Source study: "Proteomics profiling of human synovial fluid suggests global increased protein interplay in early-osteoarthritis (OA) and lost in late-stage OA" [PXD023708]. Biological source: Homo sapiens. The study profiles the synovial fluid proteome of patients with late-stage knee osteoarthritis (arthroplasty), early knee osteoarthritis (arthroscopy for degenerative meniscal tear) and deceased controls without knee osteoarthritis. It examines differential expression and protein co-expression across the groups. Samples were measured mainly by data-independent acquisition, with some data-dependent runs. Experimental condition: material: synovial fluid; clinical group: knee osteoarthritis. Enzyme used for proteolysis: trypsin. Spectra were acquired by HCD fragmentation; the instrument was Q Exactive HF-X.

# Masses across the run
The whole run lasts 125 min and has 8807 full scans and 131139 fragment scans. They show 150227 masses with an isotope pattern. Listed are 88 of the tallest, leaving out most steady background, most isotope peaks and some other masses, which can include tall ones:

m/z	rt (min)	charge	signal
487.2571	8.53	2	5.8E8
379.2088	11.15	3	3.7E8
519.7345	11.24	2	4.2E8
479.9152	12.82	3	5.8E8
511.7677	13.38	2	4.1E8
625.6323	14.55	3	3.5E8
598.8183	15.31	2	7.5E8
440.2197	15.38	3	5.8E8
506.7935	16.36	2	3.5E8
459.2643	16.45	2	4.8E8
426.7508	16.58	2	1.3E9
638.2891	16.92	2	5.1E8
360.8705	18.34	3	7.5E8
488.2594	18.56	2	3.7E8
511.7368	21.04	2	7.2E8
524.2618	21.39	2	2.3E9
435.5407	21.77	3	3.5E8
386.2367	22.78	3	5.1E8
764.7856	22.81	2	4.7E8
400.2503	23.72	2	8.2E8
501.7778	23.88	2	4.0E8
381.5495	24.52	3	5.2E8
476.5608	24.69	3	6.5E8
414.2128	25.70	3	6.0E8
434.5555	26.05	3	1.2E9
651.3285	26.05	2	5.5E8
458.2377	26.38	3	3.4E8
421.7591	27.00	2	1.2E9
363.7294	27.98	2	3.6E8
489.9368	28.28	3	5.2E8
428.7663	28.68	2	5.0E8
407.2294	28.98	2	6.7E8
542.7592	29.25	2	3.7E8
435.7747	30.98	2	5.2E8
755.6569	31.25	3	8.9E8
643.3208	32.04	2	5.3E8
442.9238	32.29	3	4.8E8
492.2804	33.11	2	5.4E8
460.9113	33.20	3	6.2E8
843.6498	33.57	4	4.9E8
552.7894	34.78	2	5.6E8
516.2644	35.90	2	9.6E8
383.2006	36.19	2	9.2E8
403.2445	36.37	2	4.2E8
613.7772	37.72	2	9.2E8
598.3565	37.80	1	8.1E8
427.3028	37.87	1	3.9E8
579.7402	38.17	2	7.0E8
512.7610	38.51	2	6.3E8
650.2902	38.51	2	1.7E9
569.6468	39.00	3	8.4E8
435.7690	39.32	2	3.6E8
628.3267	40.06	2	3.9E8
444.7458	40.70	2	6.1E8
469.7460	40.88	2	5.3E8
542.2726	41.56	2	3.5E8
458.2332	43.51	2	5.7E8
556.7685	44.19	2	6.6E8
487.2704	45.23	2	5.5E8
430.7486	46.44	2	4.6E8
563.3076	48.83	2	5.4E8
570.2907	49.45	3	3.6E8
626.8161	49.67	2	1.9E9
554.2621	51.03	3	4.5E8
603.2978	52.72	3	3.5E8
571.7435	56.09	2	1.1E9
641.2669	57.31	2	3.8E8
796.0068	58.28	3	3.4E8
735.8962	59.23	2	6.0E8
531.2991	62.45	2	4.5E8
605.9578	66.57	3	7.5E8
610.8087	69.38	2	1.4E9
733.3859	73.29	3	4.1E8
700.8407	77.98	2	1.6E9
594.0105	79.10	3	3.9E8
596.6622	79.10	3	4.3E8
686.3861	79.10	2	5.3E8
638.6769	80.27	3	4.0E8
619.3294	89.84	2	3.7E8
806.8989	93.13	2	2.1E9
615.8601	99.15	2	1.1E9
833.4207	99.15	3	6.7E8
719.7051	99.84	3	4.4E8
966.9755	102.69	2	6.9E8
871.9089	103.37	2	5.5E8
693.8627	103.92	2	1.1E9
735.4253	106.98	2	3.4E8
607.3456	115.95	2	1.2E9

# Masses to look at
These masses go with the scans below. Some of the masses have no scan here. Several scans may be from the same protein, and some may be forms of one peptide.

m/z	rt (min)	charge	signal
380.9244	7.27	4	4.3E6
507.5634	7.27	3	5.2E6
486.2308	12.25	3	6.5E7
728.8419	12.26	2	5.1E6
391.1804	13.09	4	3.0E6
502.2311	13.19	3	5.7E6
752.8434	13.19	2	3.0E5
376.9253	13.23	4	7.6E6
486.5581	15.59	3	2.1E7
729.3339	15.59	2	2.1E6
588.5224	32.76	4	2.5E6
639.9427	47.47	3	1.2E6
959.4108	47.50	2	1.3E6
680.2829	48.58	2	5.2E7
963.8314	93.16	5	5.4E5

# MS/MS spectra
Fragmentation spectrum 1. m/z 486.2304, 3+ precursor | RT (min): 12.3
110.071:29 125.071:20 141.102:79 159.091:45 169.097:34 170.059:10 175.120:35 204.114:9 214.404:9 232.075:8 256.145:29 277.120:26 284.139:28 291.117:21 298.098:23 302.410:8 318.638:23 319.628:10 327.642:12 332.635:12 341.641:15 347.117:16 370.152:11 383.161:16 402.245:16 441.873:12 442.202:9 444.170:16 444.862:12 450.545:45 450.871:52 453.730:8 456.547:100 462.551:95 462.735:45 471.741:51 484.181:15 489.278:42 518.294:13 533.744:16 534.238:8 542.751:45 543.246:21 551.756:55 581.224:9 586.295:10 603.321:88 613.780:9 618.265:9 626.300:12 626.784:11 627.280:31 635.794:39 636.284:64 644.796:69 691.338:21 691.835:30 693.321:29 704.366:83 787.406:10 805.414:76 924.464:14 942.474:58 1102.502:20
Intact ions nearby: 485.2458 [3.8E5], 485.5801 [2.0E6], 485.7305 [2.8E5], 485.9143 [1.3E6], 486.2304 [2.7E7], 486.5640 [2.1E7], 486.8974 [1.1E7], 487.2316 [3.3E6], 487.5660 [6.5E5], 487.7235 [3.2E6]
Fragment annotation: 175.120 -> y1 +R; 402.245 -> y3 +QV; 489.278 -> y4 +S; 603.321 -> y5 +N; 704.366 -> y6 +T; 805.414 -> y7 +T; 942.474 -> y8 +H; 471.741 -> y8^2; 1102.502 -> y9 +C[Carbamidomethyl]; 551.756 -> y9^2; 644.796 -> y10^2 +W; 693.321 -> y11^2 +P; 462.551 -> y11^3; 169.097 -> b2 +AP; 586.295 -> y5-17; 787.406 -> y7-18; 924.464 -> y8-18; 462.735 -> y8-18^2; 542.751 -> y9-18^2; 543.246 -> y9-17^2; 635.794 -> y10-18^2; 636.284 -> y10-17^2; 141.102 -> a2; 256.145 -> internal-PW-28; 284.139 -> internal-PW; 298.098 -> internal-C[Carbamidomethyl]H; 347.117 -> internal-WC[Carbamidomethyl]; 444.170 -> internal-PWC[Carbamidomethyl]; 581.224 -> internal-PWC[Carbamidomethyl]H; 110.071 -> H immonium; 159.091 -> W immonium
ID: APWC[Carbamidomethyl]HTTNSQVR [99%]

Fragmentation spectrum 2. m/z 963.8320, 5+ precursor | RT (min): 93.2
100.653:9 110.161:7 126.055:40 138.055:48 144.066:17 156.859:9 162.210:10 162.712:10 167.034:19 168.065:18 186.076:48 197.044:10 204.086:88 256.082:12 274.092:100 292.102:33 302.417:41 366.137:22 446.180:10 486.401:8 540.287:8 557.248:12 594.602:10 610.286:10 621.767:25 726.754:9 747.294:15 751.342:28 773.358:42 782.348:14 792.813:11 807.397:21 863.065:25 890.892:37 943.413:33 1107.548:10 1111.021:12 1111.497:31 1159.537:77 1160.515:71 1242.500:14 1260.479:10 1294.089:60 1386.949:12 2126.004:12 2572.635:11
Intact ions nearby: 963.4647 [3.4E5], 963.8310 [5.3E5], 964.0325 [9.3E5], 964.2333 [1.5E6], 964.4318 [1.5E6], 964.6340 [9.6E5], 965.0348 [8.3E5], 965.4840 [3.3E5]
Fragment annotation: no ion series assigned
ID: unassigned

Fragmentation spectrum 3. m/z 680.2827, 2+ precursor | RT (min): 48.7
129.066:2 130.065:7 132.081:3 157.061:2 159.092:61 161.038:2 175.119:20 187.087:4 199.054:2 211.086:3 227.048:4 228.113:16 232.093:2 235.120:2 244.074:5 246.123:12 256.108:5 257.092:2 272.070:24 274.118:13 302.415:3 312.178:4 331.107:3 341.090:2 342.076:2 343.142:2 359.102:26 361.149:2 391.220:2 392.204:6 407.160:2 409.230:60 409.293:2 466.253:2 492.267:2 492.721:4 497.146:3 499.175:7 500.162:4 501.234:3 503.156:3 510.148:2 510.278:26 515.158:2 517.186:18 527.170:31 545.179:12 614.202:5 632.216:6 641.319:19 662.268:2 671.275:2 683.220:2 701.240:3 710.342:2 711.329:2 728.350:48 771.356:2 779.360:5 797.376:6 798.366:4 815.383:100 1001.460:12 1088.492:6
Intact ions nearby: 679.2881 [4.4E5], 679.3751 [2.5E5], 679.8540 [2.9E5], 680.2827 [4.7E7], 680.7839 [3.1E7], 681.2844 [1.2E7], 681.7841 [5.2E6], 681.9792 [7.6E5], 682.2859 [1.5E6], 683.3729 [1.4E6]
Fragment annotation: 175.119 -> y1 +R; 312.178 -> y2 +H; 409.230 -> y3 +P; 510.278 -> y4 +T; 641.319 -> y5 +M; 728.350 -> y6 +S; 815.383 -> y7 +S; 1001.460 -> y8 +W; 501.234 -> y8^2; 1088.492 -> y9 +S; 272.070 -> b2 +C[Carbamidomethyl]Q[Ammonia-loss]; 359.102 -> b3 +S; 545.179 -> b4 +W; 632.216 -> b5 +S; 391.220 -> y3-18; 392.204 -> y3-17; 492.267 -> y4-18; 710.342 -> y6-18; 711.329 -> y6-17; 797.376 -> y7-18; 492.721 -> y8-17^2; 341.090 -> b3-18; 342.076 -> b3-17; 527.170 -> b4-18; 614.202 -> b5-18; 701.240 -> b6-18; 244.074 -> a2; 331.107 -> a3; 517.186 -> a4; 671.275 -> prec-18^2; 235.120 -> internal-PH; 246.123 -> internal-SW-28; 256.108 -> internal-SW-18; 274.118 -> internal-SW; 343.142 -> internal-SWS-18; 361.149 -> internal-SWS; 407.160 -> internal-SSMT; 159.092 -> W immonium
ID: C[Carbamidomethyl]Q[Ammonia-loss]SWSSMTPHR [90%]

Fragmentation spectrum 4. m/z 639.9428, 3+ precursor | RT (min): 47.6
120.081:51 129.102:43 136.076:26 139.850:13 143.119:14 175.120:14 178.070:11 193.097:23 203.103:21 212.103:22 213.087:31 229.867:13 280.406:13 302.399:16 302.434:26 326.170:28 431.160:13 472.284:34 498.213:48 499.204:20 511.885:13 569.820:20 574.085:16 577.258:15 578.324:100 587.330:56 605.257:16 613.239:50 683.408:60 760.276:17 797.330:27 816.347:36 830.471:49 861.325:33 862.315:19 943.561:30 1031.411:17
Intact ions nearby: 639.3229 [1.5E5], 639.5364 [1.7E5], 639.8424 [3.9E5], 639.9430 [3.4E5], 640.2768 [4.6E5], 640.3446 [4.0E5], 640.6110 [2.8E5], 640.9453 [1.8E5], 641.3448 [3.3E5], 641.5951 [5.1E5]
Fragment annotation: 175.120 -> y1 +R; 498.213 -> y3 +YC[Carbamidomethyl]; 613.239 -> y4 +N[Deamidated]; 760.276 -> y5 +M[Oxidation]; 861.325 -> y6 +T; 431.160 -> y6^2; 605.257 -> b5; 816.347 -> b7 +PN; 797.330 -> y6-64; 577.258 -> a5; 136.076 -> Y immonium
ID: TPENYPNAGLTM[Oxidation]N[Deamidated]YC[Carbamidomethyl]R [99%]

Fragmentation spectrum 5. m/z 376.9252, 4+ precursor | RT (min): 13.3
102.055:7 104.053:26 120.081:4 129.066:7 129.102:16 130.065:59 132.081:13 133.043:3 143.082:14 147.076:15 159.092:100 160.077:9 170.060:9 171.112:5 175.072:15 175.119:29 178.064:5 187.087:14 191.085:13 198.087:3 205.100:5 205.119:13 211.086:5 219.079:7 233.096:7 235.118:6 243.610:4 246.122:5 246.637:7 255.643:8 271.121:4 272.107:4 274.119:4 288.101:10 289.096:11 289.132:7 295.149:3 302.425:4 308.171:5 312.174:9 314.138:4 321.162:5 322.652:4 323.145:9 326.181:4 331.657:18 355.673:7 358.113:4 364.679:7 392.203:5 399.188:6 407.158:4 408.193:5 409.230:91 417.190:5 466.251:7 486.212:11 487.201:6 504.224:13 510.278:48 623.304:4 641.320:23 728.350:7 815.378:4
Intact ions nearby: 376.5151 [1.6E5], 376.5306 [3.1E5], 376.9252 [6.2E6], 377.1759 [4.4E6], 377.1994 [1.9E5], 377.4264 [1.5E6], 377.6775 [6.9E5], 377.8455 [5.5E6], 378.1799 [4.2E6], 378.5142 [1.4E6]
Compared with scan 3, the neutral mass is about 145.12 Da heavier. Shared peaks include that scan's y1, y2, y3, y4, y5, y6 and y7. Moved by the same mass: that scan's b2 to 417.190 (b3 here), b3 to 504.224 (b4 here).
Fragment annotation: 175.119 -> y1 +R; 312.174 -> y2 +H; 409.230 -> y3 +P; 205.119 -> y3^2; 510.278 -> y4 +T; 255.643 -> y4^2; 641.320 -> y5 +M; 321.162 -> y5^2; 728.350 -> y6 +S; 364.679 -> y6^2; 815.378 -> y7 +S; 408.193 -> y7^2; 289.132 -> b2 +KC[Carbamidomethyl]; 417.190 -> b3 +Q; 504.224 -> b4 +S; 295.149 -> y2-17; 392.203 -> y3-17; 246.637 -> y4-18^2; 623.304 -> y5-18; 355.673 -> y6-18^2; 271.121 -> b2-18; 272.107 -> b2-17; 486.212 -> b4-18; 487.201 -> b4-17; 243.610 -> b4-18^2; 147.076 -> internal-SS-28; 175.072 -> internal-SS; 191.085 -> internal-SM-28; 205.100 -> internal-MT-28; 219.079 -> internal-SM; 233.096 -> internal-MT; 235.118 -> internal-PH; 246.122 -> internal-SW-28; 274.119 -> internal-SW; 289.096 -> internal-C[Carbamidomethyl]Q; 407.158 -> internal-SSMT; 104.053 -> M immonium; 133.043 -> C(cam) immonium; 159.092 -> W immonium
ID: KC[Carbamidomethyl]QSWSSMTPHR [99%]

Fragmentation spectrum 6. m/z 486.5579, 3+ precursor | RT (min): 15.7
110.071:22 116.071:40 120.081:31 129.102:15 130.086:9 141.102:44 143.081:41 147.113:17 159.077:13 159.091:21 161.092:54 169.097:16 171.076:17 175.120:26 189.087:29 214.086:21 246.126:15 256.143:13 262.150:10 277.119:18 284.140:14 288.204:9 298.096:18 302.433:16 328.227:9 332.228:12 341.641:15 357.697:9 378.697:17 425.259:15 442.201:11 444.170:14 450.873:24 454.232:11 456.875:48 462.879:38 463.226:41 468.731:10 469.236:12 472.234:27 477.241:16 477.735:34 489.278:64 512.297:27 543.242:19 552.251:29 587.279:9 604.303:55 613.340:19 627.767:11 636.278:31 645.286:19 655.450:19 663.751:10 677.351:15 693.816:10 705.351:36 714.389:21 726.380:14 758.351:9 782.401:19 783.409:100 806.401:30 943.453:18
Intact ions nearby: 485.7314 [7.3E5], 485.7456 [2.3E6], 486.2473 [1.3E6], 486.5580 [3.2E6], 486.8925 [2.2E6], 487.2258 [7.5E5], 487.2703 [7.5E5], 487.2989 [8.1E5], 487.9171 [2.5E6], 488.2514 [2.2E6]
Compared with scan 1, this peptide measures about 0.98 Da heavier. The peaks in common include that scan's b2, y1 and y4. Shifted by that mass, divided by the ion's charge: scan 1's y5 to 604.303, y6 to 705.351, y7 to 806.401, y8 to 943.453, y8^2 to 472.234.
Fragment annotation: 175.120 -> y1 +R; 489.278 -> y4 +SQV; 604.303 -> y5 +N[Deamidated]; 705.351 -> y6 +T; 806.401 -> y7 +T; 943.453 -> y8 +H; 472.234 -> y8^2; 552.251 -> y9^2 +C[Carbamidomethyl]; 645.286 -> y10^2 +W; 693.816 -> y11^2 +P; 462.879 -> y11^3; 169.097 -> b2 +AP; 587.279 -> y5-17; 463.226 -> y8-18^2; 543.242 -> y9-18^2; 636.278 -> y10-18^2; 141.102 -> a2; 444.170 -> internal-PWC[Carbamidomethyl]; 110.071 -> H immonium; 159.091 -> W immonium
ID: APWC[Carbamidomethyl]HTTN[Deamidated]SQVR [99%]

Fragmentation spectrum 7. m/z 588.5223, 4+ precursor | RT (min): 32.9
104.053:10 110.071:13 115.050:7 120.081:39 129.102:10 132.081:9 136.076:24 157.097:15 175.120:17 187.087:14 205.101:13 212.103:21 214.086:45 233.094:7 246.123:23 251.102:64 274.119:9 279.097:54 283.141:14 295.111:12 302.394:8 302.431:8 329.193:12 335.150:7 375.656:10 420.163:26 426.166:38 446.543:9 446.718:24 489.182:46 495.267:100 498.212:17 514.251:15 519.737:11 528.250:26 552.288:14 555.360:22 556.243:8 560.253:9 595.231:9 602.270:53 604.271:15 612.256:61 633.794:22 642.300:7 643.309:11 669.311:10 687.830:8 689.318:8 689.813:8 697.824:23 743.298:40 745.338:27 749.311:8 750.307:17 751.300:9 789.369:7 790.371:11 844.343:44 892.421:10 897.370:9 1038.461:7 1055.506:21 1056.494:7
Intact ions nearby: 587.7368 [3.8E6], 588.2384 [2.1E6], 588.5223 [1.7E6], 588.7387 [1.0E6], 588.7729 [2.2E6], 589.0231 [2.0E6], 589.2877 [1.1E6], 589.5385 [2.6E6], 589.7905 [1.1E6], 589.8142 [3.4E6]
Fragment annotation: 175.120 -> y1 +R; 335.150 -> y2 +C[Carbamidomethyl]; 498.212 -> y3 +Y; 612.256 -> y4 +N; 743.298 -> y5 +M; 844.343 -> y6 +T; 552.288 -> b4; 892.421 -> b7 +PEN; 446.718 -> b7^2; 1055.506 -> b8 +Y; 528.250 -> b8^2; 633.794 -> b10^2 +PN; 669.311 -> b11^2 +A; 446.543 -> b11^3; 697.824 -> b12^2 +G; 595.231 -> y4-17; 1038.461 -> b8-17; 519.737 -> b8-17^2; 689.318 -> b12-17^2; 283.141 -> internal-PNA; 104.053 -> M immonium; 110.071 -> H immonium; 136.076 -> Y immonium; 689.813 -> b12-17^2 iso1
ID: H[Carbamidomethyl]QKTPENYPNAGLTMNYC[Carbamidomethyl]R [35%]; else HQK[Carbamidomethyl]TPENYPNAGLTMNYC[Carbamidomethyl]R [35%]; else [Carbamidomethyl]-HQKTPENYPNAGLTMNYC[Carbamidomethyl]R [5%]
Positional isomers that this scan does not fully resolve.

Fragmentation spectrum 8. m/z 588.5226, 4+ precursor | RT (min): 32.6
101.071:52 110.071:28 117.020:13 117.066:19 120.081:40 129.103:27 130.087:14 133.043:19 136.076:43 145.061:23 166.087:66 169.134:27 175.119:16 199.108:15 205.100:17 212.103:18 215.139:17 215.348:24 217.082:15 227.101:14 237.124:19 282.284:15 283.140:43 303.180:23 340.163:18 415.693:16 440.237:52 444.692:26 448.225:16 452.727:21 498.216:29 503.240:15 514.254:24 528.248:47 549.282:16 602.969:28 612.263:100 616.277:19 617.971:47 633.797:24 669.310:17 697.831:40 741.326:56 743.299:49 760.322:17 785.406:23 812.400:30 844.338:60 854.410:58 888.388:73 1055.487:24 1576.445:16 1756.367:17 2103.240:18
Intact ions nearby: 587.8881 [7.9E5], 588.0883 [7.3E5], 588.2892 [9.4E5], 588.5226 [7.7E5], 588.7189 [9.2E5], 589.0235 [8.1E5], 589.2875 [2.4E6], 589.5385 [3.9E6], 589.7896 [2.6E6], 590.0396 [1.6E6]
Fragment annotation: 175.119 -> y1 +R; 498.216 -> y3 +YC[Carbamidomethyl]; 612.263 -> y4 +N; 743.299 -> y5 +M; 844.338 -> y6 +T; 1055.487 -> b8; 528.248 -> b8^2; 633.797 -> b10^2 +PN; 669.310 -> b11^2 +A; 697.831 -> b12^2 +G; 503.240 -> b13^3 +L; 283.140 -> internal-PNA; 340.163 -> internal-PNAG; 101.071 -> Q immonium; 110.071 -> H immonium; 133.043 -> C(cam) immonium; 136.076 -> Y immonium
ID: H[Carbamidomethyl]QKTPENYPNAGLTMNYC[Carbamidomethyl]R [30%]; else HQK[Carbamidomethyl]TPENYPNAGLTMNYC[Carbamidomethyl]R [30%]; else [Carbamidomethyl]-HQKTPENYPNAGLTMNYC[Carbamidomethyl]R [5%]
Positional isomers that this scan does not fully resolve.

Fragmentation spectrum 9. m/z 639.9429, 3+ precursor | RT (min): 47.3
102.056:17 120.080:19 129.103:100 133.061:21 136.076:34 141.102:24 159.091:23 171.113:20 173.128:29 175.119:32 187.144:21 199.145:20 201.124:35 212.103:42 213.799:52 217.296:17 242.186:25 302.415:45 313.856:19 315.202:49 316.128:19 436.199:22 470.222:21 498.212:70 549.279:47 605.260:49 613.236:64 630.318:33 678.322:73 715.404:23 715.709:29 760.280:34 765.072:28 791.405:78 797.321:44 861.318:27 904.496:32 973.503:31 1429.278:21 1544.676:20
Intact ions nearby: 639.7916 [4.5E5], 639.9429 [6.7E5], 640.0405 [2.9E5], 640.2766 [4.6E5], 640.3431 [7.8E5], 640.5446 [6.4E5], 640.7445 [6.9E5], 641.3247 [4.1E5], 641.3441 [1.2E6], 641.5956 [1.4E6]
Same precursor as scan 4 and at about the same time. The peaks in common include scan 4's b5, y1, y3, y4, y5 and y6.
Fragment annotation: 175.119 -> y1 +R; 498.212 -> y3 +YC[Carbamidomethyl]; 613.236 -> y4 +N[Deamidated]; 760.280 -> y5 +M[Oxidation]; 861.318 -> y6 +T; 605.260 -> b5; 797.321 -> y6-64; 171.113 -> a2; 102.056 -> E immonium; 136.076 -> Y immonium
ID: TPENYPNAGLTM[Oxidation]N[Deamidated]YC[Carbamidomethyl]R [90%]

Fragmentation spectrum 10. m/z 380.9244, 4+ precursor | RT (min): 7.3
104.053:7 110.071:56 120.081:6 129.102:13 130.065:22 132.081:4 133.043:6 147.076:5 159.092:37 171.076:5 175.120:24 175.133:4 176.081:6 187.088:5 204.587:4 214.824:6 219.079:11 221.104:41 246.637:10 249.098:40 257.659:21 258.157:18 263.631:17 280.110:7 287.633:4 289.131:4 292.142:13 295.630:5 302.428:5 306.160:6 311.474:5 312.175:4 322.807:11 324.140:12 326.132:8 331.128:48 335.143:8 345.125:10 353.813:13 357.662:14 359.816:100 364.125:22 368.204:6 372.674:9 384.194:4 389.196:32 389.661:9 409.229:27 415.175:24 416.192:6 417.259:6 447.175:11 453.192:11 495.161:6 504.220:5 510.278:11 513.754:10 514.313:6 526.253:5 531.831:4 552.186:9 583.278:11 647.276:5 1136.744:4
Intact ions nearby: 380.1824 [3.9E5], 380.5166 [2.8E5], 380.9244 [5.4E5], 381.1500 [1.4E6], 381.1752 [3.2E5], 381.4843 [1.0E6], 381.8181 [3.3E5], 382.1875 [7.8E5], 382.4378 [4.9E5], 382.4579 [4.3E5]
Relative to scan 5, this peptide measures about 16.00 Da heavier. The peaks in common include scan 5's b2, b4, y1, y2, y3 and y4. Moved by the same mass, divided by the ion's charge: scan 5's y6^2 to 372.674, y7^2 to 416.192.
Fragment annotation: 175.120 -> y1 +R; 312.175 -> y2 +H; 409.229 -> y3 +P; 510.278 -> y4 +T; 372.674 -> y6^2 +SM[Oxidation]; 416.192 -> y7^2 +S; 289.131 -> b2 +KC[Carbamidomethyl]; 504.220 -> b4 +QS; 246.637 -> y4-18^2; 384.194 -> y7-64^2; 389.196 -> a3; 104.053 -> M immonium; 110.071 -> H immonium; 133.043 -> C(cam) immonium; 159.092 -> W immonium
ID: KC[Carbamidomethyl]QSWSSM[Oxidation]TPHR [99%]

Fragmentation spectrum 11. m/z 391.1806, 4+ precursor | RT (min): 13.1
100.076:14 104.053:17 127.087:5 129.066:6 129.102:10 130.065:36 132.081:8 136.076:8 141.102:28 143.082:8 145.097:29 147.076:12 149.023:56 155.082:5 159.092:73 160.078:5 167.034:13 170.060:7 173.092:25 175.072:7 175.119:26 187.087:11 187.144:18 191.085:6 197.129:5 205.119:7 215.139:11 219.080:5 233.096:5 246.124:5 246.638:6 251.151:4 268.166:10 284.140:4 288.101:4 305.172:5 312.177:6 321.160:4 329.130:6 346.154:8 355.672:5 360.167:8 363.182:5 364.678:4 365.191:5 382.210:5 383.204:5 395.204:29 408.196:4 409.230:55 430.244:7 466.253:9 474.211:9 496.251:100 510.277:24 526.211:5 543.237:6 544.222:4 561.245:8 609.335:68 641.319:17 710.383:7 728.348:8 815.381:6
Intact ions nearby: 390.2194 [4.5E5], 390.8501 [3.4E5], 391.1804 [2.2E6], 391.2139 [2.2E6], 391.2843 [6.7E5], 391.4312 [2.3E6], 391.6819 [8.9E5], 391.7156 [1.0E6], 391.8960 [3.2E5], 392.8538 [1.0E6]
Compared with scan 5, this peptide measures about 57.02 Da heavier. The peaks in common include that scan's y3^2, y4, y5, y5^2, y6, y6^2, y7 and y7^2. Moved by the same mass: scan 5's b2 to 346.154, b3 to 474.211, b4 to 561.245.
Fragment annotation: 175.119 -> y1 +R; 312.177 -> y2 +H; 409.230 -> y3 +P; 205.119 -> y3^2; 510.277 -> y4 +T; 641.319 -> y5 +M; 321.160 -> y5^2; 728.348 -> y6 +S; 364.678 -> y6^2; 815.381 -> y7 +S; 408.196 -> y7^2; 346.154 -> b2 +K[Carbamidomethyl]C[Carbamidomethyl]; 474.211 -> b3 +Q; 561.245 -> b4 +S; 246.638 -> y4-18^2; 355.672 -> y6-18^2; 329.130 -> b2-17; 543.237 -> b4-18; 544.222 -> b4-17; 104.053 -> M immonium; 159.092 -> W immonium
ID: K[Carbamidomethyl]C[Carbamidomethyl]QSWSSMTPHR [55%]; else [Carbamidomethyl]-KC[Carbamidomethyl]QSWSSMTPHR [35%]
Positional isomers that this scan does not fully resolve.

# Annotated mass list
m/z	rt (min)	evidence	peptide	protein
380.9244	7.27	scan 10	KC[Carbamidomethyl]QSWSSM[Oxidation]TPHR	PLG
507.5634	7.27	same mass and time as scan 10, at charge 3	KC[Carbamidomethyl]QSWSSM[Oxidation]TPHR	PLG
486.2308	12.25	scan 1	APWC[Carbamidomethyl]HTTNSQVR	PLG
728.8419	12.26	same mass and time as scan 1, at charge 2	APWC[Carbamidomethyl]HTTNSQVR	PLG
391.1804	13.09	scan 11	K[Carbamidomethyl]C[Carbamidomethyl]QSWSSMTPHR (site uncertain)	PLG
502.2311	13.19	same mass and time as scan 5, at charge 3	KC[Carbamidomethyl]QSWSSMTPHR	PLG
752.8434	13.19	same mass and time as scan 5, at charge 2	KC[Carbamidomethyl]QSWSSMTPHR	PLG
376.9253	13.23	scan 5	KC[Carbamidomethyl]QSWSSMTPHR	PLG
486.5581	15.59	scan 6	APWC[Carbamidomethyl]HTTN[Deamidated]SQVR	PLG
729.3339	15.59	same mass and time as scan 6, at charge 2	APWC[Carbamidomethyl]HTTN[Deamidated]SQVR	PLG
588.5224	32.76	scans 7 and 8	H[Carbamidomethyl]QKTPENYPNAGLTMNYC[Carbamidomethyl]R (only a guess)	PLG, if the peptide is right
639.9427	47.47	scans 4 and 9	TPENYPNAGLTM[Oxidation]N[Deamidated]YC[Carbamidomethyl]R	PLG
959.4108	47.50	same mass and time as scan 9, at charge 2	TPENYPNAGLTM[Oxidation]N[Deamidated]YC[Carbamidomethyl]R	PLG
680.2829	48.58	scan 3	C[Carbamidomethyl]Q[Ammonia-loss]SWSSMTPHR	PLG (or a close relative)
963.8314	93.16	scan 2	no label	-

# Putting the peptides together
- Scans 1, 3, 4, 5, 6, 9, 10 and 11: 4 peptides of Plasminogen (PLG, P00747). These scans cover residues 332-343, 397-408 and 412-427 of its 810 residues. 1 of the peptides could also come from a close relative. Scans 7 and 8 may belong here too.